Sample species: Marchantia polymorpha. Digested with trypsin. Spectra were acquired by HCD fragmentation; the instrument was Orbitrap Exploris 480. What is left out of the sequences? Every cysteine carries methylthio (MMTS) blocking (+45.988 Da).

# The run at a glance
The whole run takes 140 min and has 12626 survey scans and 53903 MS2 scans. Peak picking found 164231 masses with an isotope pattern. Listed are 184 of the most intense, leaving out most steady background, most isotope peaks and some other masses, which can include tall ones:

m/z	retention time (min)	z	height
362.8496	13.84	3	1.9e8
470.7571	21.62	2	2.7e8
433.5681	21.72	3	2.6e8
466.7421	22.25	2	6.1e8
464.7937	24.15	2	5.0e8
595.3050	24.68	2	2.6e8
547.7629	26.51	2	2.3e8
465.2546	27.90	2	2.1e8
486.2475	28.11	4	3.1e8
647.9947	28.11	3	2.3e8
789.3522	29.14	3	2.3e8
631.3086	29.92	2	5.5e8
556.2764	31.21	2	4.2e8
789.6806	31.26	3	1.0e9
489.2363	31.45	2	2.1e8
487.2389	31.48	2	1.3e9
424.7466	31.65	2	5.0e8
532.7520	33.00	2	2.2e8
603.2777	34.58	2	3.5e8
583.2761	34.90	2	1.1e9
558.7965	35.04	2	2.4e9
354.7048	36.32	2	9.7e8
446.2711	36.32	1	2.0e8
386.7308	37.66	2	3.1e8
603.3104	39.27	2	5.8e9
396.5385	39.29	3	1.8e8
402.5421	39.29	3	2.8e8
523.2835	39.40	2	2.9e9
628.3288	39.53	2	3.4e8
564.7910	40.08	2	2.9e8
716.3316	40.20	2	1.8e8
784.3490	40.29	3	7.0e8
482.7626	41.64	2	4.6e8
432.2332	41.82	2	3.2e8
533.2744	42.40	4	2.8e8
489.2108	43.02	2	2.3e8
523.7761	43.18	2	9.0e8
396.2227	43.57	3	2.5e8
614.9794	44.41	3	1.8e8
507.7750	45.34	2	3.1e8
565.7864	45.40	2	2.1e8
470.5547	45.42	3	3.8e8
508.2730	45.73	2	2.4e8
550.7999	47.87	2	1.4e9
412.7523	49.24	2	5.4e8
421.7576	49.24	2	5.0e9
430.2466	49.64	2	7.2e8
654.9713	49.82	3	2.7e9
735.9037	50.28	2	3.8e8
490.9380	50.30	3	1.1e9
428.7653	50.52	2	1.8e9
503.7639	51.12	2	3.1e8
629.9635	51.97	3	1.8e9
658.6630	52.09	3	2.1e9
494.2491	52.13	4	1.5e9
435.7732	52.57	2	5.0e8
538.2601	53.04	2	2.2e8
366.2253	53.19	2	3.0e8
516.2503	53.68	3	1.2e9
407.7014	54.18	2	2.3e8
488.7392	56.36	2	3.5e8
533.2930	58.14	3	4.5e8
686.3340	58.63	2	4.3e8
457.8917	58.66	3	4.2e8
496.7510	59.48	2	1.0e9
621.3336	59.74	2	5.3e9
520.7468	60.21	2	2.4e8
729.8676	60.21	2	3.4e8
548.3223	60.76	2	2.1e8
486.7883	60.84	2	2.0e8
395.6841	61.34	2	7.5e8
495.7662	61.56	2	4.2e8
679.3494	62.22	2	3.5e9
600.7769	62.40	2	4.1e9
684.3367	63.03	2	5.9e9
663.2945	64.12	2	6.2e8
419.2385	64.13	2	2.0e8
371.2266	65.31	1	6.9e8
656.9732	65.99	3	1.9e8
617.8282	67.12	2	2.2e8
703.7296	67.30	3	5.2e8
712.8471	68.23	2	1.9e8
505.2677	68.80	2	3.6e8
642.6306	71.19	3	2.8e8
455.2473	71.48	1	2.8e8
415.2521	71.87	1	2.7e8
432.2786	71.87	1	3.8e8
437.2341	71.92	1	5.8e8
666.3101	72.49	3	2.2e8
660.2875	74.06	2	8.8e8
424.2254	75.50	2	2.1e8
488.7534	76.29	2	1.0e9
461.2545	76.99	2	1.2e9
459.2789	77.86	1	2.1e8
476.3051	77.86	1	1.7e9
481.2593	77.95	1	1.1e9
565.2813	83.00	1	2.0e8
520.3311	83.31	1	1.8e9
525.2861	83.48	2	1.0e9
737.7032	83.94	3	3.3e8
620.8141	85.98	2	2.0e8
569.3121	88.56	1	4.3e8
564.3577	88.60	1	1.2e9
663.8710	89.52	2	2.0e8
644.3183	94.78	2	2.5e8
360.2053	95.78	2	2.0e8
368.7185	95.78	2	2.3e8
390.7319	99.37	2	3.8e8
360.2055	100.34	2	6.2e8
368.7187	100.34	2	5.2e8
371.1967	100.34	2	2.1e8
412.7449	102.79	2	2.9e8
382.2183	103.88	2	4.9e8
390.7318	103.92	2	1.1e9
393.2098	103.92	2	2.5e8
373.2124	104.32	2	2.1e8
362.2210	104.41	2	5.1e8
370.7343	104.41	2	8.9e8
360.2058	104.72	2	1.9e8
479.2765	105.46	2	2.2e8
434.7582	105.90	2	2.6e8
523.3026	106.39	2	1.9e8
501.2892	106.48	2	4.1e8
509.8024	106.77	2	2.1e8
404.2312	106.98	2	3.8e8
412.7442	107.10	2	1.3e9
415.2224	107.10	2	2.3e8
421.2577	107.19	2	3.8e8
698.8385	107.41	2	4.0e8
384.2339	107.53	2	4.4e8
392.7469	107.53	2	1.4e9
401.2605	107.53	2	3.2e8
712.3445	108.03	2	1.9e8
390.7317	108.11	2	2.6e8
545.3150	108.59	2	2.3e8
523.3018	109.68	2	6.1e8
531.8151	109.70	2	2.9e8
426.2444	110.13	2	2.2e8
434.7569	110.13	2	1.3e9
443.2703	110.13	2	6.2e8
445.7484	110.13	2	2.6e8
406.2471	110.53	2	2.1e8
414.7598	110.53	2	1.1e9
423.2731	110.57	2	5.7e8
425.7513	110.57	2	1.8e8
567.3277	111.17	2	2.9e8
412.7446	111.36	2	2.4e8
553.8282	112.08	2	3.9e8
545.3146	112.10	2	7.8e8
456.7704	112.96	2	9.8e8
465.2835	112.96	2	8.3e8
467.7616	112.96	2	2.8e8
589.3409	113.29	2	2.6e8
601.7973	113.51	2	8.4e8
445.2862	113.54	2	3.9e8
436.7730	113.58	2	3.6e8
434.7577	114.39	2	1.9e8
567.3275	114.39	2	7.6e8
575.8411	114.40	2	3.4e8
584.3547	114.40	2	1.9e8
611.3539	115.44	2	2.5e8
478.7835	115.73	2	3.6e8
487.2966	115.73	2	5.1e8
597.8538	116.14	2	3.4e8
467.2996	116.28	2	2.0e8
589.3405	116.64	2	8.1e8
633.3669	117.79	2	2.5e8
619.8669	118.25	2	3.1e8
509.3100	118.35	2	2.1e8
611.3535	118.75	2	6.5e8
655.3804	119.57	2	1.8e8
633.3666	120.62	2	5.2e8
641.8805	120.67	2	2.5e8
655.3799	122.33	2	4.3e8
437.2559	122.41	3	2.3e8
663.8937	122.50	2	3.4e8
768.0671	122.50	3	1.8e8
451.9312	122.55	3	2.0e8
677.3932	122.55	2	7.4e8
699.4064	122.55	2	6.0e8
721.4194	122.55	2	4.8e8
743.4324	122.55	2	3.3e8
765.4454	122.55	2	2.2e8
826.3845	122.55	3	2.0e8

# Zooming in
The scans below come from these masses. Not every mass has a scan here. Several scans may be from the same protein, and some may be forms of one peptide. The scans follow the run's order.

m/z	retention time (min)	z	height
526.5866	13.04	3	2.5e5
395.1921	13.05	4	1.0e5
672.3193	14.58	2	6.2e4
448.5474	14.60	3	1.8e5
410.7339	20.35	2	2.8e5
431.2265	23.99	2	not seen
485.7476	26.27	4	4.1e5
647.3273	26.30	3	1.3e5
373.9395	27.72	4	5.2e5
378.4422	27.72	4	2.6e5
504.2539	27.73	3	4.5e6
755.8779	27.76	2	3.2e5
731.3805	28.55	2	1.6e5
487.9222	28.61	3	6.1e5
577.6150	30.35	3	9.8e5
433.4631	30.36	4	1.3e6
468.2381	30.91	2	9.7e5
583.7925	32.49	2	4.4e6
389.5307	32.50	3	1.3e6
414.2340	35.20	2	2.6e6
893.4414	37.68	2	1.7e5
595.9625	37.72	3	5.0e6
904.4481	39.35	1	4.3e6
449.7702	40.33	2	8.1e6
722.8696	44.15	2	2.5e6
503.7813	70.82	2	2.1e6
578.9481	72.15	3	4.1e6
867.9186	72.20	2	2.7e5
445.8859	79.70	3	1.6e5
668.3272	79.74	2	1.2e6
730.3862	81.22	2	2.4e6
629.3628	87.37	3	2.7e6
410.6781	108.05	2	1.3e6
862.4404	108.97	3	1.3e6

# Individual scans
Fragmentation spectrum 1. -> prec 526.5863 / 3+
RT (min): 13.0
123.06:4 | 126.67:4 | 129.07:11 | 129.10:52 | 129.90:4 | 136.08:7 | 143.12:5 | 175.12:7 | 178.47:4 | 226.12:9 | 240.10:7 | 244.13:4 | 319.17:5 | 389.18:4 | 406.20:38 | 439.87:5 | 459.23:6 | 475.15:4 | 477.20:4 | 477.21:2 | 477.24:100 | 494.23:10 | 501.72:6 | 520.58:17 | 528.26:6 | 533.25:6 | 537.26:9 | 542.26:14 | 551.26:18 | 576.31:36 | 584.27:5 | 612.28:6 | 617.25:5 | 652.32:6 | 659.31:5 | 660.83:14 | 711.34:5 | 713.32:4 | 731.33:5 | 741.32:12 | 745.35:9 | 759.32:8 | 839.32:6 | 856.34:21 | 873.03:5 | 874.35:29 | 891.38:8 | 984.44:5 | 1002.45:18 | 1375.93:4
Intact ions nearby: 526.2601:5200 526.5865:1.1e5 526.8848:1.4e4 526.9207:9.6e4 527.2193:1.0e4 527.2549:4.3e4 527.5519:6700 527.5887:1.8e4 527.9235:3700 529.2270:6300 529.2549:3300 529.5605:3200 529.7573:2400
Best candidate: EQSREEDKVASGSR
Confidence: 0.99
Could also be: none in contention
Matched peaks: 175.12 y1; 240.10 b2-H2O; 244.13 int. DK; 319.17 y3; 389.18 y4-NH3; 406.20 y4; 459.23 y5-H2O; 477.24 y5; 501.72 b8++; 520.58 p-H2O+++; 542.26 b9-H2O++; 551.26 b9++; 576.31 y6; 612.28 b5-H2O; 652.32 y12-NH3++; 660.83 y12++; 731.33 a6; 741.32 b6-H2O; 759.32 b6; 856.34 b7-H2O; 874.35 b7; 984.44 b8-H2O; 1002.45 b8

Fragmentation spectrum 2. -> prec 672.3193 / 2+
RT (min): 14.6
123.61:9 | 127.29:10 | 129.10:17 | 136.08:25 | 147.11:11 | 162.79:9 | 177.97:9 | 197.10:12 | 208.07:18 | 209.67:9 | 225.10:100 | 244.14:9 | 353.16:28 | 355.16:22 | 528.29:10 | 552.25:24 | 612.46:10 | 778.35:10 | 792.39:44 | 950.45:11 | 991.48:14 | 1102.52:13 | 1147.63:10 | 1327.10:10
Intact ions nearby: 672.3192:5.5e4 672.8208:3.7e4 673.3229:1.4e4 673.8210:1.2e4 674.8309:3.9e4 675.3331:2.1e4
Best candidate: SHQAQPEQYQK
Confidence: 0.99
Could also be: none in contention
Matched peaks: 129.10 y1-H2O; 136.08 immonium Y; 147.11 y1; 197.10 a2; 225.10 b2; 353.16 b3; 355.16 int. QPE; 552.25 b5; 778.35 b7; 792.39 y6; 991.48 y8; 1102.52 y9-NH3

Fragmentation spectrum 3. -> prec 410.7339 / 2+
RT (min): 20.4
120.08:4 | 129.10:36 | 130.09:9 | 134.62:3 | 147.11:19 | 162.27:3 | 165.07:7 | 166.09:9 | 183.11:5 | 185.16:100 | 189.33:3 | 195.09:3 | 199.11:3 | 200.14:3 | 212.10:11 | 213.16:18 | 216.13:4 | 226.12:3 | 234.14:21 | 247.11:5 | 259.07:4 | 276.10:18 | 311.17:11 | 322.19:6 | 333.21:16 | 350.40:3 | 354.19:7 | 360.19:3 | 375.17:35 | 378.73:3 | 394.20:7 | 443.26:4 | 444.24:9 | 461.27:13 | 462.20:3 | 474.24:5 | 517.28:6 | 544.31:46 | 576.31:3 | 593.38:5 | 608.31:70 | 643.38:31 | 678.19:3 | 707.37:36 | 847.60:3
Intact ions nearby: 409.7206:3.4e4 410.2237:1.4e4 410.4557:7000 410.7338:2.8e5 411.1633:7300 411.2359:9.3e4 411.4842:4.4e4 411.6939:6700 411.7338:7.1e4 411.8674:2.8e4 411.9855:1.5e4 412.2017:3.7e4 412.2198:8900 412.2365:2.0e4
Best candidate: LVM(+15.99)QVSK
Confidence: 0.99
Could also be: none in contention
Matched peaks: 129.10 y1-H2O; 130.09 y1-NH3; 147.11 y1; 185.16 a2; 213.16 b2; 216.13 y2-H2O; 234.14 y2; 247.11 int. VM(+15.99); 276.10 int. M(+15.99)Q; 322.19 y6-CH4SO++; 333.21 y3; 354.19 y6++; 360.19 b3; 375.17 int. VM(+15.99)Q; 378.73 p-CH4SO++; 443.26 y4-H2O; 444.24 y4-NH3; 461.27 y4; 462.20 int. M(+15.99)QVS; 474.24 int. VM(+15.99)QV; 544.31 y5-CH4SO; 608.31 y5; 643.38 y6-CH4SO; 707.37 y6

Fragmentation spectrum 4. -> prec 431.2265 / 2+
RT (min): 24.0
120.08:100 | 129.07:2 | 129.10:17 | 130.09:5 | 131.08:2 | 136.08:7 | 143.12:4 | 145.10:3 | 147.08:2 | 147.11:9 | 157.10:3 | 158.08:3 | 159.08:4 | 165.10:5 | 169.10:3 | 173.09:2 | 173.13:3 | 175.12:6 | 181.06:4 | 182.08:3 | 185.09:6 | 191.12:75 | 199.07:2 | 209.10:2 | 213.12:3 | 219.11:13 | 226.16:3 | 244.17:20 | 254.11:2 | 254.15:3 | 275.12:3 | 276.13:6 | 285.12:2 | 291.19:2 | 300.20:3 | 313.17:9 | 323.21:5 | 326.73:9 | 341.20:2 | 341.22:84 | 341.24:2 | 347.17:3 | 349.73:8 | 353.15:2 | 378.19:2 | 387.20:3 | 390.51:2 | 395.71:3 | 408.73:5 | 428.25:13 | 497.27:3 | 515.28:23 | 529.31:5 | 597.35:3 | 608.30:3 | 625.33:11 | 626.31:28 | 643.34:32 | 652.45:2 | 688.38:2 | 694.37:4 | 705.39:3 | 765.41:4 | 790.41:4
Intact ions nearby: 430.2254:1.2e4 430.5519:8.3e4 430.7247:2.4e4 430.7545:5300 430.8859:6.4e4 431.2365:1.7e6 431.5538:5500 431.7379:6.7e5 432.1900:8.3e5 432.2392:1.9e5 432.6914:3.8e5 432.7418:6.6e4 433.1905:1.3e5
Best candidate: AFQSSPPK
Confidence: 0.99
Could also be: none in contention
Matched peaks: 120.08 immonium F; 129.10 y1-H2O; 130.09 y1-NH3; 147.11 y1; 157.10 int. SP-CO; 185.09 int. SP; 191.12 a2; 219.11 b2; 226.16 y2-H2O; 244.17 y2; 276.13 int. FQ; 313.17 y6-H2O++; 323.21 y3-H2O; 341.22 y3; 347.17 b3; 387.20 y7-NH3++; 395.71 y7++; 428.25 y4; 497.27 y5-H2O; 515.28 y5; 625.33 y6-H2O; 626.31 y6-NH3; 643.34 y6; 790.41 y7

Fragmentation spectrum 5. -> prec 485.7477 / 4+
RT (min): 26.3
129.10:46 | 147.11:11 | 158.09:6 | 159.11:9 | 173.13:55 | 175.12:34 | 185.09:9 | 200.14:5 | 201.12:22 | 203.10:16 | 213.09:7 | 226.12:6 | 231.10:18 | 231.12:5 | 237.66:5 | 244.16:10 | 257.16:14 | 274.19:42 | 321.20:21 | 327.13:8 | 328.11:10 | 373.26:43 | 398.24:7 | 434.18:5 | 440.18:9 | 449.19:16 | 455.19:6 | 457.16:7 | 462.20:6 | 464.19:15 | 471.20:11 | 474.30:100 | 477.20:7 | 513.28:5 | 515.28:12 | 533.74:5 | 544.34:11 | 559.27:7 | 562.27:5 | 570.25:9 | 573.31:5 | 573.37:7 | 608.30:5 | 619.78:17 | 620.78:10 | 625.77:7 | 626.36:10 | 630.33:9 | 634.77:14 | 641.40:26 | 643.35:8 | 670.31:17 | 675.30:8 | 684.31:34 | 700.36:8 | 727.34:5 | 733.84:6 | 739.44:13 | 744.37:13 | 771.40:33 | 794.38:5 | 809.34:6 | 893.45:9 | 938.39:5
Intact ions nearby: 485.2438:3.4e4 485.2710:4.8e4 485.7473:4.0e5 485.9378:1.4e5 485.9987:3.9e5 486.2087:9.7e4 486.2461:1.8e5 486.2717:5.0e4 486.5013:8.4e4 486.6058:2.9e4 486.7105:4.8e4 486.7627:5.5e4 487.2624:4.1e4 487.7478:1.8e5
Best candidate: VSDKESKHPDDEVTVVR
Confidence: 0.99
Could also be: none in contention
Matched peaks: 158.09 y1-NH3; 159.11 a2; 175.12 y1; 237.66 y4++; 257.16 y2-NH3; 274.19 y2; 328.11 int. PDD; 373.26 y3; 457.16 int. PDDE; 474.30 y4; 559.27 b5; 562.27 b10++; 573.37 y5; 619.78 b11++; 675.30 b12-H2O++; 684.31 b12++; 733.84 b13++; 893.45 b8-H2O
Likely also present: KMEALGNAPTAKPK, 3+, precursor 485.94. Ions: 147.11 y1; 244.16 y2; 544.34 y5; 573.31 b5; 630.33 b6; 641.40 y6; 744.37 b7

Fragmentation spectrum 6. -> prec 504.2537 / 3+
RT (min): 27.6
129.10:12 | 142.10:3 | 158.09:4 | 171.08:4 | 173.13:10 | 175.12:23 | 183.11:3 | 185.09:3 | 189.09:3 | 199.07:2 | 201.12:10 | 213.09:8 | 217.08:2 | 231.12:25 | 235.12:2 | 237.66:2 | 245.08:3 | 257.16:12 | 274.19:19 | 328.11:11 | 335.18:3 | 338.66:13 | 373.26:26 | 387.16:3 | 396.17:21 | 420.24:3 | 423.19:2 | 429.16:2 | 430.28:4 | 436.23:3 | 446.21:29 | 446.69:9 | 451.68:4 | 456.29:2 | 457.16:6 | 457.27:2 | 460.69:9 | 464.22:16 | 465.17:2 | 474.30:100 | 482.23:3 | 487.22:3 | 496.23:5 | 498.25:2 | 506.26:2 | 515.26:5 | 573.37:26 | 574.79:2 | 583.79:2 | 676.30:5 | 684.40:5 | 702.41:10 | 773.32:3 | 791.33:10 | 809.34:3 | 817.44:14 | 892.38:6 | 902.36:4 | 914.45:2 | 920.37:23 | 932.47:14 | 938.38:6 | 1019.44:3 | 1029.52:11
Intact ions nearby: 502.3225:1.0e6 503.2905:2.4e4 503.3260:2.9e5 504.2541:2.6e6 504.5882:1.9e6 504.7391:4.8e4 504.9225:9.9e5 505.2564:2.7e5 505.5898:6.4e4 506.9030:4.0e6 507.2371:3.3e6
Relative to scan 5, the neutral mass is about 429.22 Da lighter. Shared peaks include that scan's y1, y2, y3, y4, y4++ and y5.
Best candidate: ESKHPDDEVTVVR
Confidence: 0.99
Could also be: none in contention
Matched peaks: 158.09 y1-NH3; 173.13 int. VT-CO; 175.12 y1; 183.11 int. VT-H2O; 185.09 int. PD-CO; 189.09 a2; 199.07 b2-H2O; 201.12 int. VT; 213.09 int. PD; 217.08 b2; 235.12 int. HP; 237.66 y4++; 245.08 int. DE; 257.16 y2-NH3; 274.19 y2; 328.11 int. PDD; 338.66 b6-H2O++; 373.26 y3; 396.17 b7-H2O++; 456.29 y4-H2O; 457.16 int. PDDE; 457.27 y4-NH3; 460.69 b8-H2O++; 464.22 b4-H2O; 465.17 int. HPDD; 474.30 y4; 482.23 b4; 498.25 p-H2O+++; 506.26 y9-H2O++; 515.26 y9++; 573.37 y5; 574.79 y10-H2O++; 583.79 y10++; 676.30 b6-H2O; 684.40 y6-H2O; 702.41 y6; 791.33 b7-H2O; 809.34 b7; 817.44 y7; 914.45 y8-H2O; 920.37 b8-H2O; 932.47 y8; 938.38 b8; 1019.44 b9-H2O; 1029.52 y9

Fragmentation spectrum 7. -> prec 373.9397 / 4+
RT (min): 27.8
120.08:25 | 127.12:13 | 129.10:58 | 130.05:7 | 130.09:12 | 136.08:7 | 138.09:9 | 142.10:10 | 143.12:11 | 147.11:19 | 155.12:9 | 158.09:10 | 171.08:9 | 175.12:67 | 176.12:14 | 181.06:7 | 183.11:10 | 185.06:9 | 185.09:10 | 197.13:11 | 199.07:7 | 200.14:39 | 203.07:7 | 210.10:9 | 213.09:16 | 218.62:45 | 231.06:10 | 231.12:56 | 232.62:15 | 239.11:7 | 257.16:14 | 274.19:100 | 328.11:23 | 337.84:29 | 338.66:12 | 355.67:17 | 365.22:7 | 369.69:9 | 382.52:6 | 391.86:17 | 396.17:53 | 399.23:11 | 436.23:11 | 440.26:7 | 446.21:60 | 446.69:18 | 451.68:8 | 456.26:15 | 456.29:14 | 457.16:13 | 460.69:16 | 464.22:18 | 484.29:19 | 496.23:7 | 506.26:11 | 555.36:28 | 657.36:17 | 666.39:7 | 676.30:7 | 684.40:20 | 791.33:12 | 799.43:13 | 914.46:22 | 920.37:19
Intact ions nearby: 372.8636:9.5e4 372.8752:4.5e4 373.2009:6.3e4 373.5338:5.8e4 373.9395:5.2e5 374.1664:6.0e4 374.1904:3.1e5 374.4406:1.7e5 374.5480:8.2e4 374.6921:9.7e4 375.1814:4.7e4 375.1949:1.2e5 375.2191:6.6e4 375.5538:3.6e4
Compared with scan 6, this peptide measures about 18.01 Da lighter. Shared peaks include that scan's y1 and y2. Moved by the same mass: that scan's y4 to 456.29, y5 to 555.36, y6 to 684.40, y7 to 799.43, y8 to 914.46.
Best candidate: ESKHPDDEVT(-18.01)VVR
Confidence: 0.65
Could also be: ES(-18.01)KHPDDEVTVVR 0.10; E(-18.01)SKHPDDEVTVVR 0.05; other 0.20
These differ only in where the modification sits.
Matched peaks for the leading candidate: 158.09 y1-NH3; 175.12 y1; 199.07 b2-H2O; 232.62 b4-H2O++; 257.16 y2-NH3; 274.19 y2; 328.11 int. PDD; 338.66 b6-H2O++; 396.17 b7-H2O++; 456.29 y4; 457.16 int. PDDE; 460.69 b8-H2O++; 464.22 b4-H2O; 506.26 y9++; 555.36 y5; 666.39 y6-H2O; 676.30 b6-H2O; 684.40 y6; 791.33 b7-H2O; 799.43 y7; 914.46 y8; 920.37 b8-H2O

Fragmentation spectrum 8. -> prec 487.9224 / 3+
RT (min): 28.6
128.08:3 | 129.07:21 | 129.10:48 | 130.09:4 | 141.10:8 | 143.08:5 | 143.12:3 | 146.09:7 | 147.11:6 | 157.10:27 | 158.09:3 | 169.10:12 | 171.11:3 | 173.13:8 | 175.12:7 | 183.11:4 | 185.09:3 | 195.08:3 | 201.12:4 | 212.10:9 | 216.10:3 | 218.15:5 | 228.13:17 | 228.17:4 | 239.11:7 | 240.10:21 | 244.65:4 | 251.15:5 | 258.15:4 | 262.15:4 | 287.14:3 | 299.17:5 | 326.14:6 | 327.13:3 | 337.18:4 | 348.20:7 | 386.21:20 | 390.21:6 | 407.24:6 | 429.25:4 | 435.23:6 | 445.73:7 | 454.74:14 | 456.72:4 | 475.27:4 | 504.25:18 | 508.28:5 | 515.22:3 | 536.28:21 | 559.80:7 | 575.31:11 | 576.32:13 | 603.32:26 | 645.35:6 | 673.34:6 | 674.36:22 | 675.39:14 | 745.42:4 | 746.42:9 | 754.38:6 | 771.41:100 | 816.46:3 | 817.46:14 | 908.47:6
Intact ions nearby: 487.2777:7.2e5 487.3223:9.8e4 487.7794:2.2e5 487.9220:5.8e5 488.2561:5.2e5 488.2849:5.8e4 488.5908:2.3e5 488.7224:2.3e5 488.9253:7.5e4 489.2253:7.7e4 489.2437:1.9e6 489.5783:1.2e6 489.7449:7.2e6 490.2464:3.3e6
Best candidate: QQSPLHPAVNQSR
Confidence: 0.99
Could also be: none in contention
Matched peaks: 141.10 int. PA-CO; 143.12 int. AV-CO; 157.10 int. SP-CO; 158.09 y1-NH3; 169.10 int. PA; 171.11 int. AV; 175.12 y1; 185.09 int. SP; 216.10 int. QS; 239.11 b2-H2O; 240.10 b2-NH3; 251.15 int. LH; 262.15 y2; 326.14 b3-H2O; 327.13 b3-NH3; 337.18 b6-H2O++; 348.20 int. PLH; 386.21 y7++; 390.21 y3; 435.23 int. SPLH; 445.73 y8-H2O++; 454.74 y8++; 504.25 y4; 536.28 b5-H2O; 559.80 y10++; 603.32 y5; 673.34 b6-H2O; 674.36 y6; 754.38 y7-NH3; 771.41 y7; 908.47 y8

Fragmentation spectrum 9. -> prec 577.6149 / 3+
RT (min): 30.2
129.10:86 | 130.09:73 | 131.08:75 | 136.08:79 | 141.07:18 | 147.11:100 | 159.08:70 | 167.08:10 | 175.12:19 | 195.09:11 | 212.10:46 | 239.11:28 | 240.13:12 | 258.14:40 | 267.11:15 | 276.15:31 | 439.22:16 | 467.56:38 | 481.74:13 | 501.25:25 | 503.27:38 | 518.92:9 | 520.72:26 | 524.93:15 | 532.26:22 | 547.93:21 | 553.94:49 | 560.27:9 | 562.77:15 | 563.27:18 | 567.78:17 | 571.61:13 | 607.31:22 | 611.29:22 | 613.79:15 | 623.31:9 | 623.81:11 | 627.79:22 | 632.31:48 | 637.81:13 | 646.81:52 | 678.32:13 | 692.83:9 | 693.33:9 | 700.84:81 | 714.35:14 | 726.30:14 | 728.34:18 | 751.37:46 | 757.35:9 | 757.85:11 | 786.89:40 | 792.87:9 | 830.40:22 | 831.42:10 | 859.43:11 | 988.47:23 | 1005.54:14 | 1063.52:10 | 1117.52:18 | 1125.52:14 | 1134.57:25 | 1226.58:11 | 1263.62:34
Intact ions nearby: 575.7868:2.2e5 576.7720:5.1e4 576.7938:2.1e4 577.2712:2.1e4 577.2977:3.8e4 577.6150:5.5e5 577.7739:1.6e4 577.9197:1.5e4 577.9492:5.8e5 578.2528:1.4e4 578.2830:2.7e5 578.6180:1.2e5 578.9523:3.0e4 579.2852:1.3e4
Best candidate: ASATHEEIREPAYEK
Confidence: 0.99
Could also be: none in contention
Matched peaks: 129.10 y1-H2O; 130.09 y1-NH3; 131.08 a2; 136.08 immonium Y; 141.07 b2-H2O; 147.11 y1; 159.08 b2; 212.10 b3-H2O; 239.11 int. TH; 258.14 y2-H2O; 267.11 int. HE; 276.15 y2; 439.22 y3; 501.25 y12+++; 503.27 y8++; 524.93 y13+++; 553.94 y14+++; 562.77 b10++; 563.27 b10++ iso1; 571.61 p-H2O+++; 607.31 y5; 611.29 b11++; 623.31 y10-H2O++; 623.81 y10-H2O++ iso1; 632.31 y10++; 637.81 b12-H2O++; 646.81 b12++; 700.84 y11++; 726.30 b7; 728.34 b13++; 751.37 y12++; 786.89 y13++; 792.87 b14++; 830.40 y14++; 1005.54 y8; 1134.57 y9; 1263.62 y10

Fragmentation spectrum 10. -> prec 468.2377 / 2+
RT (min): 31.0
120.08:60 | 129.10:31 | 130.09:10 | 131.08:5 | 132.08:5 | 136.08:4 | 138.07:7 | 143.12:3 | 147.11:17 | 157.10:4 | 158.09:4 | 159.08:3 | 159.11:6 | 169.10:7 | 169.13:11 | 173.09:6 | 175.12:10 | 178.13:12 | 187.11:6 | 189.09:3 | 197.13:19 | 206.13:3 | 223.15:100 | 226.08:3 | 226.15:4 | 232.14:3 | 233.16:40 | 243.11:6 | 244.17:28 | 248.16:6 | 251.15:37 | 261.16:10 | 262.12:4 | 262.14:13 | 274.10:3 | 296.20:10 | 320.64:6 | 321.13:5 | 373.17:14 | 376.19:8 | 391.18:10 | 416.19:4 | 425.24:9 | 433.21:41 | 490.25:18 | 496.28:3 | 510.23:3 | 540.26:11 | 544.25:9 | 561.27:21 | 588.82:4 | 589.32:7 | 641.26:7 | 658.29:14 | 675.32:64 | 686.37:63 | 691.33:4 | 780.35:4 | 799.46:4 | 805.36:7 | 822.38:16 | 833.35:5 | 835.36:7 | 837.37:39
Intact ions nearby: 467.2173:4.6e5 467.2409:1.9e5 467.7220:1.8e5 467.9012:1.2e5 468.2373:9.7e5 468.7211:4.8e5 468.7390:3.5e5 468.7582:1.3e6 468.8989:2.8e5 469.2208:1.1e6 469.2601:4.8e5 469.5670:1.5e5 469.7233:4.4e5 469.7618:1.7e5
Best candidate: LFNQGGSGR
Confidence: 0.99
Could also be: none in contention
Matched peaks: 120.08 immonium F; 158.09 y1-NH3; 175.12 y1; 232.14 y2; 233.16 a2; 243.11 int. QGG; 261.16 b2; 376.19 y4; 416.19 y5-NH3; 433.21 y5; 544.25 y6-NH3; 561.27 y6; 658.29 y7-NH3; 675.32 y7; 805.36 y8-NH3; 822.38 y8

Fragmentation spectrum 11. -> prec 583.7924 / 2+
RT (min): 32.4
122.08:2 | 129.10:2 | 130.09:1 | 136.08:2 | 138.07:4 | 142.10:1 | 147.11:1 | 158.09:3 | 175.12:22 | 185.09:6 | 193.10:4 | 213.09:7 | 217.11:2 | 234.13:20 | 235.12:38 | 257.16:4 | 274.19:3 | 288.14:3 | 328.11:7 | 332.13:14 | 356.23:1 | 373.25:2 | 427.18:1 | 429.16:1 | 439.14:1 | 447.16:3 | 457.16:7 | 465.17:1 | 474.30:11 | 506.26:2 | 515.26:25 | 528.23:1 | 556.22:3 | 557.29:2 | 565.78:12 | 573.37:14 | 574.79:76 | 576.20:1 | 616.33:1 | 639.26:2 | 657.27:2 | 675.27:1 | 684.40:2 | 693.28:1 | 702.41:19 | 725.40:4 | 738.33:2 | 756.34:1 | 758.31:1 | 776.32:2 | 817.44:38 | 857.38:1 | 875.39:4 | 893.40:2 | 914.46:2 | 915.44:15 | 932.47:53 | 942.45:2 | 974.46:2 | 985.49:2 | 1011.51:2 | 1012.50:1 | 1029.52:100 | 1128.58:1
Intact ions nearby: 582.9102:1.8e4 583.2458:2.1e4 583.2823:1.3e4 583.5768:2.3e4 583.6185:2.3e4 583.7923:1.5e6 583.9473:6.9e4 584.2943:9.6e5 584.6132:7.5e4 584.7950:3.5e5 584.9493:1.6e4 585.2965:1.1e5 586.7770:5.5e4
Against scan 6, this peptide measures about 344.17 Da lighter. The peaks in common include that scan's y3, y4, y5, y6, y7, y8, y9 and y9++. Shifted by that mass: that scan's b7 to 465.17 (b4 here).
Best candidate: HPDDEVTVVR
Confidence: 0.99
Could also be: none in contention
Matched peaks: 158.09 y1-NH3; 175.12 y1; 185.09 int. PD-CO; 213.09 int. PD; 217.11 b2-H2O; 235.12 b2; 257.16 y2-NH3; 274.19 y2; 328.11 int. PDD; 332.13 b3-H2O; 356.23 y3-NH3; 373.25 y3; 447.16 b4-H2O; 457.16 int. PDDE; 465.17 b4; 474.30 y4; 506.26 y9-H2O++; 515.26 y9++; 556.22 int. PDDEV; 573.37 y5; 574.79 p-H2O++; 576.20 b5-H2O; 657.27 int. PDDEVT; 675.27 b6-H2O; 684.40 y6-H2O; 693.28 b6; 702.41 y6; 776.32 b7-H2O; 817.44 y7; 875.39 b8-H2O; 893.40 b8; 914.46 y8-H2O; 915.44 y8-NH3; 932.47 y8; 974.46 b9-H2O; 1011.51 y9-H2O; 1012.50 y9-NH3; 1029.52 y9

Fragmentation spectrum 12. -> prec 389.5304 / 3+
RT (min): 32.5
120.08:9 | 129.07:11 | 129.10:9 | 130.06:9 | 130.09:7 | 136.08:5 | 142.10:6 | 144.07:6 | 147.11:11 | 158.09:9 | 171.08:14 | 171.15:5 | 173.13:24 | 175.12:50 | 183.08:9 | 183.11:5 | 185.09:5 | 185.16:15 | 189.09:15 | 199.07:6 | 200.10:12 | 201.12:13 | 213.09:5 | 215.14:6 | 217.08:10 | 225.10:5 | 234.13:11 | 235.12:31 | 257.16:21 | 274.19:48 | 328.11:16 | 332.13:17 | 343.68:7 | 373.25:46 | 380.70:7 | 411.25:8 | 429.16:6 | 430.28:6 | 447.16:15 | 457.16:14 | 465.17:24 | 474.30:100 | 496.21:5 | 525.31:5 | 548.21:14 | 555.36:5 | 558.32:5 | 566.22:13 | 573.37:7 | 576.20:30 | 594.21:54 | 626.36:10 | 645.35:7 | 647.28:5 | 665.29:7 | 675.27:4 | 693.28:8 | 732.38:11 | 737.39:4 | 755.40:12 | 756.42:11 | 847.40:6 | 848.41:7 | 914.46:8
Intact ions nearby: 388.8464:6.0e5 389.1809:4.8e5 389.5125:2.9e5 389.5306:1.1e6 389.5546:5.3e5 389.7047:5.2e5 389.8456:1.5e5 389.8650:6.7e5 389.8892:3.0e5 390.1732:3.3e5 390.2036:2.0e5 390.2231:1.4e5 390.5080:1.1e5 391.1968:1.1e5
Same neutral mass as scan 11, in a different charge state and at about the same time. Recurring here: that scan's b2, b4, b6, y1, y2, y3, y4 and y5.
Best candidate: HPDDEVTVVR
Confidence: 0.99
Could also be: none in contention
Matched peaks: 158.09 y1-NH3; 173.13 int. VT-CO; 175.12 y1; 183.11 int. VT-H2O; 185.09 int. PD-CO; 201.12 int. VT; 213.09 int. PD; 235.12 b2; 257.16 y2-NH3; 274.19 y2; 328.11 int. PDD; 332.13 b3-H2O; 373.25 y3; 447.16 b4-H2O; 457.16 int. PDDE; 465.17 b4; 474.30 y4; 555.36 y5-H2O; 566.22 a5; 573.37 y5; 576.20 b5-H2O; 594.21 b5; 665.29 a6; 675.27 b6-H2O; 693.28 b6; 914.46 y8-H2O
Likely also present: TDTDSSFHVR, 3+, precursor 388.85. Ions: 217.08 b2; 411.25 y3; 558.32 y4; 645.35 y5; 732.38 y6; 847.40 y7

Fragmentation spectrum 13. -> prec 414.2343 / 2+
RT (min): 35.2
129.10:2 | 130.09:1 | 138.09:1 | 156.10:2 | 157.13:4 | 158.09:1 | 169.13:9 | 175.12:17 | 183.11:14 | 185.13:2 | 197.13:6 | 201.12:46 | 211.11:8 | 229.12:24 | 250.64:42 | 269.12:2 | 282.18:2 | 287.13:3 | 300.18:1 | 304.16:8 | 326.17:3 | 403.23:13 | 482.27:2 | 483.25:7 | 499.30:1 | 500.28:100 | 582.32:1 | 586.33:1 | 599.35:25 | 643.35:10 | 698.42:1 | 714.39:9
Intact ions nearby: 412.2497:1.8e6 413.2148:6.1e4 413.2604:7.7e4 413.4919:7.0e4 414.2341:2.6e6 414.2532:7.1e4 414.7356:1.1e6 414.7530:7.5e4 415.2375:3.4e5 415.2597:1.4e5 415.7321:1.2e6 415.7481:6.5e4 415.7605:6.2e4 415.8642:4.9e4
Best candidate: EVVPVER
Confidence: 0.98
Could also be: none in contention
Matched peaks: 158.09 y1-NH3; 169.13 int. VP-CO; 175.12 y1; 197.13 int. VP; 201.12 a2; 211.11 b2-H2O; 229.12 b2; 250.64 y4++; 287.13 y2-NH3; 300.18 y5++; 304.16 y2; 326.17 int. PVE; 403.23 y3; 482.27 y4-H2O; 483.25 y4-NH3; 500.28 y4; 582.32 y5-NH3; 599.35 y5; 698.42 y6

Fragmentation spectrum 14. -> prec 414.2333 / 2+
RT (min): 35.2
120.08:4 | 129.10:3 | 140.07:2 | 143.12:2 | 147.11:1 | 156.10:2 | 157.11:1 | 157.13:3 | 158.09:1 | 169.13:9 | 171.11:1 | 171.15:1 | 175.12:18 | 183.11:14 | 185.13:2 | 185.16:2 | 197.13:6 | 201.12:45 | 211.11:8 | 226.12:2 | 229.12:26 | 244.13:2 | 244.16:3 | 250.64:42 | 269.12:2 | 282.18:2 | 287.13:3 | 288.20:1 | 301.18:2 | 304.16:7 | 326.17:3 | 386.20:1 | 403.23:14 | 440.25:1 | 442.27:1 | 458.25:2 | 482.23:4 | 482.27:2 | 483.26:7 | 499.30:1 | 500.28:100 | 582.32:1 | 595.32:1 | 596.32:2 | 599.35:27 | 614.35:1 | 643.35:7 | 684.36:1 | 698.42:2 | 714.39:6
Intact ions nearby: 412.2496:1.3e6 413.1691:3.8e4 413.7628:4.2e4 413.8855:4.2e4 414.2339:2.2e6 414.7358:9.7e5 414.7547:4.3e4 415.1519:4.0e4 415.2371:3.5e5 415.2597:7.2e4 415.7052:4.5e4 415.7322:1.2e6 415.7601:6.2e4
The same precursor as scan 13 and at about the same time. Recurring here: that scan's b2, y1, y2, y3, y4, y4++, y5 and y6.
Best candidate: EVVPVER
Confidence: 0.98
Could also be: none in contention
Matched peaks: 157.11 y1-H2O; 158.09 y1-NH3; 169.13 int. VP-CO; 175.12 y1; 197.13 int. VP; 201.12 a2; 211.11 b2-H2O; 229.12 b2; 250.64 y4++; 287.13 y2-NH3; 304.16 y2; 326.17 int. PVE; 386.20 y3-NH3; 403.23 y3; 482.27 y4-H2O; 483.26 y4-NH3; 500.28 y4; 582.32 y5-NH3; 599.35 y5; 698.42 y6

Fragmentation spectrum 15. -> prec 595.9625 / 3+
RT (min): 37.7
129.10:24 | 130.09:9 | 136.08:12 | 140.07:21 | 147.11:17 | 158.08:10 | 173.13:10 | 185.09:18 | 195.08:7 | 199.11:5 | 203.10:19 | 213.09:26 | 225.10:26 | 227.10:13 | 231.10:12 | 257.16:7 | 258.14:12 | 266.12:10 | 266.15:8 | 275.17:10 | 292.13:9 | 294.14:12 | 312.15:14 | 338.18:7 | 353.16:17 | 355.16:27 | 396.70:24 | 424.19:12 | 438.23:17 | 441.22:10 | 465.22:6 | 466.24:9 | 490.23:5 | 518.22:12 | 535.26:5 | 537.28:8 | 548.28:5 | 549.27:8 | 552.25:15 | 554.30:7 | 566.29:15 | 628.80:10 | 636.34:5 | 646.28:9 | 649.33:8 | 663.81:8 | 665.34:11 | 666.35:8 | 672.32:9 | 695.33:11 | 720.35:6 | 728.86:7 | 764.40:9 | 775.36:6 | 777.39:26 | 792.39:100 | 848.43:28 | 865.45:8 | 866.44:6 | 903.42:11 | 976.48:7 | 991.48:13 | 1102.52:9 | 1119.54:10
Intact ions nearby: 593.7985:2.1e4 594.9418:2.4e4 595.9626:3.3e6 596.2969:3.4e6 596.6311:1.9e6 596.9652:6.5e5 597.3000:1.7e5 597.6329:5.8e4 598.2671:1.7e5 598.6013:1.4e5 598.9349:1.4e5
Relative to scan 2, the neutral mass is about 442.24 Da heavier. The peaks in common include scan 2's y1, y6 and y8.
Best candidate: ETVLSHQAQPEQYQK
Confidence: 0.99
Could also be: none in contention
Matched peaks: 129.10 y1-H2O; 130.09 y1-NH3; 136.08 immonium Y; 147.11 y1; 199.11 int. PE-CO; 203.10 a2; 213.09 b2-H2O; 225.10 int. SH; 227.10 int. PE; 231.10 b2; 257.16 y2-H2O; 258.14 y2-NH3; 266.12 int. HQ; 275.17 y2; 292.13 int. QY; 312.15 b3-H2O; 338.18 int. LSH; 353.16 int. SHQ; 355.16 int. QPE; 396.70 y6++; 424.19 int. SHQA; 438.23 y3; 465.22 int. HQAQ; 466.24 int. LSHQ; 518.22 int. PEQY; 537.28 b10-H2O++; 548.28 y4-H2O; 549.27 y4-NH3; 566.29 y4; 628.80 y10++; 646.28 int. PEQYQ; 649.33 b6-H2O; 663.81 y11-NH3++; 672.32 y11++; 695.33 y5; 720.35 y12-NH3++; 728.86 y12++; 775.36 y6-NH3; 777.39 b7-H2O; 792.39 y6; 848.43 b8-H2O; 866.44 b8; 903.42 y7-NH3; 976.48 b9-H2O; 991.48 y8; 1102.52 y9-NH3; 1119.54 y9

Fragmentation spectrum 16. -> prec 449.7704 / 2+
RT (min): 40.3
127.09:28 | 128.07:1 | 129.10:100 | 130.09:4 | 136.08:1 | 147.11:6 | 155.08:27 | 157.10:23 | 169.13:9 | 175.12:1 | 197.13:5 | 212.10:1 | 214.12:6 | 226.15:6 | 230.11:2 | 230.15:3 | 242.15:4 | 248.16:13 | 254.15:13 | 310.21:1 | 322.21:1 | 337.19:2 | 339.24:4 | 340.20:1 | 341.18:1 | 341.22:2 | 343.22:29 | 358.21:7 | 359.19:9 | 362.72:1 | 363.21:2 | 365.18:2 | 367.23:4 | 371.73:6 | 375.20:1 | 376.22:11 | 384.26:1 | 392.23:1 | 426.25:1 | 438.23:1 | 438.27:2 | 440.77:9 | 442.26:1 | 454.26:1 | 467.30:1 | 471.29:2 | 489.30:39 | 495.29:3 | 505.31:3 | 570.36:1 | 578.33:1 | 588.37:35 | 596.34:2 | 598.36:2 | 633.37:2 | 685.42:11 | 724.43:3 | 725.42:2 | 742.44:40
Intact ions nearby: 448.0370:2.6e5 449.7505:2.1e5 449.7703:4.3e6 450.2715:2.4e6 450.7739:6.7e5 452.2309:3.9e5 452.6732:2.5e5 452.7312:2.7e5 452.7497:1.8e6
Best candidate: GVGPVLQTK
Confidence: 0.99
Could also be: none in contention
Matched peaks: 127.09 int. GP-CO; 129.10 a2; 130.09 y1-NH3; 147.11 y1; 155.08 int. GP; 157.10 b2; 169.13 int. PV-CO; 197.13 int. PV; 212.10 int. QT-H2O; 214.12 b3; 230.11 int. QT; 230.15 y2-H2O; 242.15 int. LQ; 248.16 y2; 254.15 int. VGP; 310.21 int. PVL; 341.22 int. VLQ; 343.22 y6++; 358.21 y3-H2O; 359.19 y3-NH3; 362.72 y7-H2O++; 363.21 y7-NH3++; 367.23 int. GPVL; 371.73 y7++; 376.22 y3; 392.23 b5-H2O; 438.27 int. PVLQ; 440.77 p-H2O++; 442.26 int. VLQT; 471.29 y4-H2O; 489.30 y4; 505.31 b6-H2O; 570.36 y5-H2O; 588.37 y5; 633.37 b7-H2O; 685.42 y6; 724.43 y7-H2O; 725.42 y7-NH3; 742.44 y7

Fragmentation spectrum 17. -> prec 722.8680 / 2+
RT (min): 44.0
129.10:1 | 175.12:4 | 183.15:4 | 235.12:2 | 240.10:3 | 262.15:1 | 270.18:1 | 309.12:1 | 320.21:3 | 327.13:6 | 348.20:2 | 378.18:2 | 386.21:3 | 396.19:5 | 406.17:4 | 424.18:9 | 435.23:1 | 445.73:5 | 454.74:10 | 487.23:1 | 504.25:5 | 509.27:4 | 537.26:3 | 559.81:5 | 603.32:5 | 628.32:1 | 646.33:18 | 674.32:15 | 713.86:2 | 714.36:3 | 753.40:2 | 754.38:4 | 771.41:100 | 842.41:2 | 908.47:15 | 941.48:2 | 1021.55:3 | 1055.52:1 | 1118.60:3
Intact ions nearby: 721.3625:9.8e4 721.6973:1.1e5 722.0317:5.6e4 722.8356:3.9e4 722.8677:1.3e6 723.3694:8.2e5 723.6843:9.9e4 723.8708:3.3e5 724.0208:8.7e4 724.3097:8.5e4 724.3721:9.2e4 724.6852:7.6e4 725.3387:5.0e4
Relative to scan 8, the neutral mass is about 17.02 Da lighter. Shared peaks include that scan's y2, y4, y5, y7, y7++, y8, y8++ and y10++.
Best candidate: (-17.03)-QQSPLHPAVNQSR
Confidence: 0.99
Could also be: none in contention
Matched peaks: 175.12 y1; 235.12 int. HP; 240.10 b2; 262.15 y2; 309.12 b3-H2O; 327.13 b3; 348.20 int. PLH; 386.21 y7++; 396.19 a4; 406.17 b4-H2O; 424.18 b4; 435.23 int. SPLH; 445.73 y8-H2O++; 454.74 y8++; 487.23 y4-NH3; 504.25 y4; 509.27 a5; 537.26 b5; 559.81 y10++; 603.32 y5; 646.33 a6; 674.32 b6; 713.86 p-H2O++; 714.36 p-NH3++; 753.40 y7-H2O; 754.38 y7-NH3; 771.41 y7; 842.41 b8; 908.47 y8; 941.48 b9; 1021.55 y9; 1055.52 b10; 1118.60 y10

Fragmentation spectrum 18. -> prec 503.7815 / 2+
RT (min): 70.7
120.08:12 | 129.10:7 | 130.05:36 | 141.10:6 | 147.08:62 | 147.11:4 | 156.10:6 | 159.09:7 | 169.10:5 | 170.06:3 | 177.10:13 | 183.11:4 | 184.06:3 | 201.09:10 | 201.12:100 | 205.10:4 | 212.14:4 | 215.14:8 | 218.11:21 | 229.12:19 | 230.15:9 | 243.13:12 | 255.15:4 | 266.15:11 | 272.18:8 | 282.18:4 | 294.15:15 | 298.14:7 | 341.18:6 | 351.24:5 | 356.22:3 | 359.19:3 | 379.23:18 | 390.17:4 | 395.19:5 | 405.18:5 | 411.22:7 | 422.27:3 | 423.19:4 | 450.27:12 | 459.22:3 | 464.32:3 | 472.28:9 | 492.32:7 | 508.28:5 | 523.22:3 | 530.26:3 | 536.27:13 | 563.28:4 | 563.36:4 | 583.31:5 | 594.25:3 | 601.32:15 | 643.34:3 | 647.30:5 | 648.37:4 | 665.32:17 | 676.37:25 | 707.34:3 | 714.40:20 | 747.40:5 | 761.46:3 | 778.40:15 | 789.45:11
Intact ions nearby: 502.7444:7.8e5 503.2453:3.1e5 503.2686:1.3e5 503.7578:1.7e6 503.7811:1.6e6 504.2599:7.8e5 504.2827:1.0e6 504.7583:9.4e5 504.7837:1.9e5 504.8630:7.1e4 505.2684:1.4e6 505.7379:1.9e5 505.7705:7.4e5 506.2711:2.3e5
Best candidate: IPAEPPALAQ
Confidence: 0.99
Could also be: none in contention
Matched peaks: 130.05 y1-NH3; 147.08 y1; 201.09 y2-NH3; 218.11 y2; 266.15 int. PPA; 282.18 b3; 298.14 int. PAE; 379.23 int. PPAL; 395.19 int. PAEP; 411.22 b4; 450.27 int. PPALA; 508.28 b5; 563.28 int. PAEPPA; 648.37 a7; 676.37 b7; 761.46 a8; 789.45 b8

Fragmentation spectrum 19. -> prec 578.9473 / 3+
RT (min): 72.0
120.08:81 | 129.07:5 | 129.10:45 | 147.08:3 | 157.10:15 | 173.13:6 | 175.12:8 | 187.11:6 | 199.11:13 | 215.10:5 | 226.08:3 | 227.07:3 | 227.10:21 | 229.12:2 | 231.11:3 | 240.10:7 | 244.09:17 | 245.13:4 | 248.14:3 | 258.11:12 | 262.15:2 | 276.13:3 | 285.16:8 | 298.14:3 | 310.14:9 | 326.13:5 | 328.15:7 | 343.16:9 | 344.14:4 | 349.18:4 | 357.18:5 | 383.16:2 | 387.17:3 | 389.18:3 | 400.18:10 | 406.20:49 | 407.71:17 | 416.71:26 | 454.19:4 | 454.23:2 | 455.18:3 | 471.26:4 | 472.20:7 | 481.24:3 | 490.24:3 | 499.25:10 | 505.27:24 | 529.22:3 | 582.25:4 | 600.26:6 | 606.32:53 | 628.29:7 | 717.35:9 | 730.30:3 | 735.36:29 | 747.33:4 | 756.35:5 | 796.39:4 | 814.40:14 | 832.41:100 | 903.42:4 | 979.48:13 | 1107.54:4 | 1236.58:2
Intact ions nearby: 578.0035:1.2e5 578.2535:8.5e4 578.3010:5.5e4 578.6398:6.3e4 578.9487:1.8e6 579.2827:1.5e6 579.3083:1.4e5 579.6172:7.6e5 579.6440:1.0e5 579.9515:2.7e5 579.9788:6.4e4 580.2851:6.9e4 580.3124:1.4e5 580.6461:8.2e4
Best candidate: GVQDVEQFPETVGSSR
Confidence: 0.99
Could also be: none in contention
Matched peaks: 120.08 immonium F; 129.10 a2; 157.10 b2; 175.12 y1; 187.11 int. DV-CO; 199.11 int. PE-CO; 215.10 int. DV; 227.10 int. PE; 229.12 int. VE; 240.10 int. EQ-H2O; 244.09 int. QD; 245.13 y2-NH3; 248.14 int. QF-CO; 258.11 int. EQ; 262.15 y2; 276.13 int. QF; 285.16 b3; 310.14 int. PET-H2O; 326.13 int. DVE-H2O; 328.15 int. PET; 343.16 int. VQD; 344.14 int. DVE; 349.18 y3; 357.18 int. VEQ; 383.16 b4-NH3; 389.18 y4-NH3; 400.18 b4; 406.20 y4; 407.71 y8-H2O++; 416.71 y8++; 471.26 a5; 472.20 int. QDVE; 481.24 b5-H2O; 490.24 y9++; 499.25 b5; 505.27 y5; 606.32 y6; 628.29 b6; 717.35 y7-H2O; 735.36 y7; 756.35 b7; 814.40 y8-H2O; 832.41 y8; 903.42 b8; 979.48 y9; 1107.54 y10; 1236.58 y11

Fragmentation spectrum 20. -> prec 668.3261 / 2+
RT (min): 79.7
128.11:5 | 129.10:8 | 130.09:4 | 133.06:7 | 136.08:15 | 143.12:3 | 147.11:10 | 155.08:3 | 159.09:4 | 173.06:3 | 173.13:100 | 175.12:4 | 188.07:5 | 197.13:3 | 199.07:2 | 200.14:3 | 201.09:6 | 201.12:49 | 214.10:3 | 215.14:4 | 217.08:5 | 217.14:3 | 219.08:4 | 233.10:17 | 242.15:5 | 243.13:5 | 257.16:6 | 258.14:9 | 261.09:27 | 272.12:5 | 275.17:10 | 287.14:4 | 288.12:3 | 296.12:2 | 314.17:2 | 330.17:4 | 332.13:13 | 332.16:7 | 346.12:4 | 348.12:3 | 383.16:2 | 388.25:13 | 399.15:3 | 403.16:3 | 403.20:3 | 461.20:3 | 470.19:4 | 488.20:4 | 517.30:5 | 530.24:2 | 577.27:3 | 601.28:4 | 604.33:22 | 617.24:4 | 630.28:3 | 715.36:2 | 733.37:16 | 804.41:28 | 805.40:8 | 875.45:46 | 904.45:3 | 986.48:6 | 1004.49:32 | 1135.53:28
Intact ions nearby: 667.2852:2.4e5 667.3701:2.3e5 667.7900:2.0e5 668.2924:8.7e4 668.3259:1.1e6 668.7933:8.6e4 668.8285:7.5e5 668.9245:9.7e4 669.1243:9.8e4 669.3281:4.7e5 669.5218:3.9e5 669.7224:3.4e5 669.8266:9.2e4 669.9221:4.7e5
Best candidate: SIMEAAESELQK
Confidence: 0.99
Could also be: none in contention
Matched peaks: 129.10 y1-H2O; 130.09 y1-NH3; 147.11 y1; 173.13 a2; 199.07 int. ES-H2O; 201.09 int. EA; 201.12 b2; 215.14 int. EL-CO; 217.08 int. ES; 233.10 int. ME-CO; 242.15 int. LQ; 243.13 int. EL; 257.16 y2-H2O; 258.14 y2-NH3; 261.09 int. ME; 272.12 int. EAA; 275.17 y2; 288.12 int. AES; 330.17 int. SEL; 332.13 int. MEA; 332.16 b3; 346.12 int. ESE; 388.25 y3; 403.16 int. MEAA; 461.20 b4; 517.30 y4; 604.33 y5; 715.36 y6-H2O; 733.37 y6; 804.41 y7; 875.45 y8; 986.48 y9-H2O; 1004.49 y9; 1135.53 y10

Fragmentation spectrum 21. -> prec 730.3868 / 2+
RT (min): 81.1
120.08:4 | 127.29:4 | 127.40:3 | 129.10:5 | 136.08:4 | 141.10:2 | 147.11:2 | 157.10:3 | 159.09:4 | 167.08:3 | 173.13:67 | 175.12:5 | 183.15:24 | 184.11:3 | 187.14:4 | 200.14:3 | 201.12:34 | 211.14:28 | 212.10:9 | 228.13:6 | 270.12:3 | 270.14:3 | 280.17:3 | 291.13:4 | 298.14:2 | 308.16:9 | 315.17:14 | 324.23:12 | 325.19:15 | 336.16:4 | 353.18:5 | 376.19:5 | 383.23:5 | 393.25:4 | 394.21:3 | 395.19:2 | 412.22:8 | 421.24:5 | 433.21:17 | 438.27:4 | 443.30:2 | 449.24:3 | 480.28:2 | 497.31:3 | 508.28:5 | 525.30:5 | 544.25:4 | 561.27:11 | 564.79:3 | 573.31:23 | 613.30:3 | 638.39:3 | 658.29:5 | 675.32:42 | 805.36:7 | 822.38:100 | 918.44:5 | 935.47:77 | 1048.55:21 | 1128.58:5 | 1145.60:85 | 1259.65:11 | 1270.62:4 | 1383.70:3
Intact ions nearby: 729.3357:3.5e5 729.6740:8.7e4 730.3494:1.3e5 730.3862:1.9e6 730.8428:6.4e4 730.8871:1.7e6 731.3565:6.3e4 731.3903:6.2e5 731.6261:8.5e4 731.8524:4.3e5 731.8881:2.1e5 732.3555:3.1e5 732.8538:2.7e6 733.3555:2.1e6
Compared with scan 10, this peptide measures about 524.30 Da heavier. Recurring here: that scan's y1, y4, y5, y6, y7 and y8.
Best candidate: SLNPLLFNQGGSGR
Confidence: 0.99
Could also be: none in contention
Matched peaks: 120.08 immonium F; 173.13 a2; 175.12 y1; 183.15 int. PL-CO; 184.11 int. NP-CO; 200.14 int. LN-CO; 201.12 b2; 211.14 int. PL; 212.10 int. NP; 228.13 int. LN; 298.14 b3-NH3; 315.17 b3; 324.23 int. PLL; 325.19 int. LNP; 376.19 y4; 394.21 b4-H2O; 395.19 b4-NH3; 412.22 b4; 433.21 y5; 438.27 int. LNPL; 497.31 a5; 508.28 b5-NH3; 525.30 b5; 544.25 y6-NH3; 561.27 y6; 564.79 y11-NH3++; 573.31 y11++; 638.39 b6; 658.29 y7-NH3; 675.32 y7; 805.36 y8-NH3; 822.38 y8; 918.44 y9-NH3; 935.47 y9; 1048.55 y10; 1128.58 y11-NH3; 1145.60 y11; 1259.65 y12

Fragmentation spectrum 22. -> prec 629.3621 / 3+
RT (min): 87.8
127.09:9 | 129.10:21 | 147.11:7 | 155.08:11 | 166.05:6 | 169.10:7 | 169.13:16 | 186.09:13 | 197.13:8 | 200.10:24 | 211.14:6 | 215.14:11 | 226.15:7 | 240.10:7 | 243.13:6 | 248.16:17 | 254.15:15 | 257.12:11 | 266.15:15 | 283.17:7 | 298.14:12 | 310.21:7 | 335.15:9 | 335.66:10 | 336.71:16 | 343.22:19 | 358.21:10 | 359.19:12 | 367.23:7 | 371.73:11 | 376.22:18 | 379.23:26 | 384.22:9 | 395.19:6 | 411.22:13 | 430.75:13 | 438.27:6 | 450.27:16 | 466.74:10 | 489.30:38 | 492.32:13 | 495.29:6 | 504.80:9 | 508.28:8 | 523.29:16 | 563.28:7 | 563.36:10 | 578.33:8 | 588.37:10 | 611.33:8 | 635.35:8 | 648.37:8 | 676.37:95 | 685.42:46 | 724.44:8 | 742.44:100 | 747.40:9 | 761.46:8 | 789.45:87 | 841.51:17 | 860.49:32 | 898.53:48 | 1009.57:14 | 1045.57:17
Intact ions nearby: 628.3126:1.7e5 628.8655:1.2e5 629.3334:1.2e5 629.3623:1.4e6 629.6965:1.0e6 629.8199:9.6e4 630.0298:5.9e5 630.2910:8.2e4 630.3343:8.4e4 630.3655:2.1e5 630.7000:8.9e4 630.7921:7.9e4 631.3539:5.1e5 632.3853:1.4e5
Against scan 18, the neutral mass is about 879.52 Da heavier. The peaks in common include that scan's b4, b5, b7 and b8.
Best candidate: IPAEPPALAQGVGPVLQTK
Confidence: 0.99
Could also be: none in contention
Matched peaks: 127.09 int. GP-CO; 129.10 y1-H2O; 147.11 y1; 155.08 int. GP; 169.10 int. PA; 169.13 int. PV-CO; 186.09 int. QG; 197.13 int. PV; 200.10 int. AQ; 211.14 b2; 248.16 y2; 254.15 int. VGP; 257.12 int. AQG; 266.15 int. PPA; 298.14 int. PAE; 310.21 int. PVL; 343.22 y6++; 358.21 y3-H2O; 359.19 y3-NH3; 367.23 int. GPVL; 371.73 y7++; 376.22 y3; 379.23 int. PPAL; 384.22 int. ALAQ; 395.19 int. PAEP; 411.22 b4; 438.27 int. PVLQ; 450.27 int. PPALA; 489.30 y4; 504.80 y10-H2O++; 508.28 b5; 563.28 int. PAEPPA; 578.33 int. PPALAQ; 588.37 y5; 648.37 a7; 676.37 b7; 685.42 y6; 724.44 y7-H2O; 742.44 y7; 761.46 a8; 789.45 b8; 841.51 y8; 860.49 b9; 898.53 y9; 1009.57 y10-NH3; 1045.57 b11

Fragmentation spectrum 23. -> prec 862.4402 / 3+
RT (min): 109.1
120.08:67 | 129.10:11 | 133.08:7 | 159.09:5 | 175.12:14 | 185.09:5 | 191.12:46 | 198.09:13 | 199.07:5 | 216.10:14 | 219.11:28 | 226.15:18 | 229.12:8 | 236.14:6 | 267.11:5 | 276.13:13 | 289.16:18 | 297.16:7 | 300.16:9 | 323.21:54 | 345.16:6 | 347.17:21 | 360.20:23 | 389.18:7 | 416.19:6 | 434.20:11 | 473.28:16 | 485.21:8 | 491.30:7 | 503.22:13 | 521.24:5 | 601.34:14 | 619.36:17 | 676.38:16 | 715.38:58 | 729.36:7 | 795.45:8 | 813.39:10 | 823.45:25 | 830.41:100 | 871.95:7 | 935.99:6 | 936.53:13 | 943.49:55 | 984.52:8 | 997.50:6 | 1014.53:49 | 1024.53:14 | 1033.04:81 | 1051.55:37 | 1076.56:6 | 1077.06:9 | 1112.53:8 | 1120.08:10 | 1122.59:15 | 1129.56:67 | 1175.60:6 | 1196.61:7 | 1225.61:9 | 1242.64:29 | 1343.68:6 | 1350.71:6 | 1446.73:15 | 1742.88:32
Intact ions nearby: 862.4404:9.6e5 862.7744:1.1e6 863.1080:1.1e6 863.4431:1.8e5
Best candidate: AFQSSPPKPAQGFLDAIDNQLANR
Confidence: 0.99
Could also be: none in contention
Matched peaks: 120.08 immonium F; 175.12 y1; 185.09 int. SP; 191.12 a2; 198.09 int. QS-H2O; 216.10 int. QS; 219.11 b2; 226.15 int. PK; 229.12 int. LD; 276.13 int. FQ; 289.16 y2; 297.16 int. PAQ; 300.16 int. LDA; 323.21 int. PPK; 347.17 b3; 360.20 y3; 416.19 b4-H2O; 434.20 b4; 473.28 y4; 491.30 int. PPKPA; 503.22 b5-H2O; 521.24 b5; 601.34 y5; 619.36 int. PPKPAQ; 715.38 y6; 813.39 y7-NH3; 830.41 y7; 871.95 y16++; 935.99 y17++; 943.49 y8; 984.52 y18++; 997.50 y9-NH3; 1014.53 y9; 1024.53 y19-NH3++; 1033.04 y19++; 1076.56 y20++; 1077.06 y20++ iso1; 1112.53 y10-NH3; 1120.08 y21++; 1129.56 y10; 1175.60 y22-NH3++; 1196.61 b12; 1225.61 y11-NH3; 1242.64 y11; 1343.68 b13; 1446.73 y13; 1742.88 y16

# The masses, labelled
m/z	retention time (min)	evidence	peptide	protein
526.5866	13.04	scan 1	EQSREEDKVASGSR	LysM domain-containing protein (A0A176VD03)
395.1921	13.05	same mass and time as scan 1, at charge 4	EQSREEDKVASGSR	LysM domain-containing protein (A0A176VD03)
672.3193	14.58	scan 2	SHQAQPEQYQK	LysM domain-containing protein (A0A176VD03)
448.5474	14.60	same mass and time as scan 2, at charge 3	SHQAQPEQYQK	LysM domain-containing protein (A0A176VD03)
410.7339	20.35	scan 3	LVM(+15.99)QVSK	LysM domain-containing protein (A0A176VD03)
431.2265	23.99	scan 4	AFQSSPPK	LysM domain-containing protein (A0A176VD03)
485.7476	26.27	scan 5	VSDKESKHPDDEVTVVR	LysM domain-containing protein (A0A176VD03)
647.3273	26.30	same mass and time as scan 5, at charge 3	VSDKESKHPDDEVTVVR	LysM domain-containing protein (A0A176VD03)
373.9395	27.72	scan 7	ESKHPDDEVT(-18.01)VVR (uncertain)	LysM domain-containing protein (A0A176VD03), if the peptide is right
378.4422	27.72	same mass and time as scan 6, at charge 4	ESKHPDDEVTVVR	LysM domain-containing protein (A0A176VD03)
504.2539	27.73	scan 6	ESKHPDDEVTVVR	LysM domain-containing protein (A0A176VD03)
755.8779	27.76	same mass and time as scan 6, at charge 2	ESKHPDDEVTVVR	LysM domain-containing protein (A0A176VD03)
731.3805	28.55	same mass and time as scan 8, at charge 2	QQSPLHPAVNQSR	LysM domain-containing protein (A0A176VD03)
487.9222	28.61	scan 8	QQSPLHPAVNQSR	LysM domain-containing protein (A0A176VD03)
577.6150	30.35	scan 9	ASATHEEIREPAYEK	LysM domain-containing protein (A0A176VD03)
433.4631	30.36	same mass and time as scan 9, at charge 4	ASATHEEIREPAYEK	LysM domain-containing protein (A0A176VD03)
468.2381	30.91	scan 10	LFNQGGSGR	LysM domain-containing protein (A0A176VD03)
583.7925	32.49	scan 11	HPDDEVTVVR	LysM domain-containing protein (A0A176VD03)
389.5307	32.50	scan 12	HPDDEVTVVR	LysM domain-containing protein (A0A176VD03)
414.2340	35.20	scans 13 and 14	EVVPVER	LysM domain-containing protein (A0A176VD03)
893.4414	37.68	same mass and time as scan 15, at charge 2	ETVLSHQAQPEQYQK	LysM domain-containing protein (A0A176VD03)
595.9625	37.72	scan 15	ETVLSHQAQPEQYQK	LysM domain-containing protein (A0A176VD03)
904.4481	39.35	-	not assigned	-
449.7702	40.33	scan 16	GVGPVLQTK	LysM domain-containing protein (A0A176VD03)
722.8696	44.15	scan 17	(-17.03)-QQSPLHPAVNQSR	LysM domain-containing protein (A0A176VD03)
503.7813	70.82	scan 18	IPAEPPALAQ	LysM domain-containing protein (A0A176VD03)
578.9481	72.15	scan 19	GVQDVEQFPETVGSSR	LysM domain-containing protein (A0A176VD03)
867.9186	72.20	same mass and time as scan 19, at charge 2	GVQDVEQFPETVGSSR	LysM domain-containing protein (A0A176VD03)
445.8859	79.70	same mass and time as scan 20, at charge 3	SIMEAAESELQK	LysM domain-containing protein (A0A176VD03)
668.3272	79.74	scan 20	SIMEAAESELQK	LysM domain-containing protein (A0A176VD03)
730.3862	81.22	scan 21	SLNPLLFNQGGSGR	LysM domain-containing protein (A0A176VD03)
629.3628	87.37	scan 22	IPAEPPALAQGVGPVLQTK	LysM domain-containing protein (A0A176VD03)
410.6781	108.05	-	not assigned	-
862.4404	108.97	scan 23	AFQSSPPKPAQGFLDAIDNQLANR	LysM domain-containing protein (A0A176VD03)

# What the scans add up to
- Scans 1, 2, 3, 4, 5, 6, 8, 9, 10, 11, 12, 13, 14, 15, 16, 17, 18, 19, 20, 21, 22 and 23: 19 peptides of LysM domain-containing protein (AXG93_4448s1050, A0A176VD03). These scans cover residues 871-898, 942-995, 1030-1044, 1190-1201, 1233-1275 and 1282-1302 of its 1783 residues. Scan 7 may belong here too.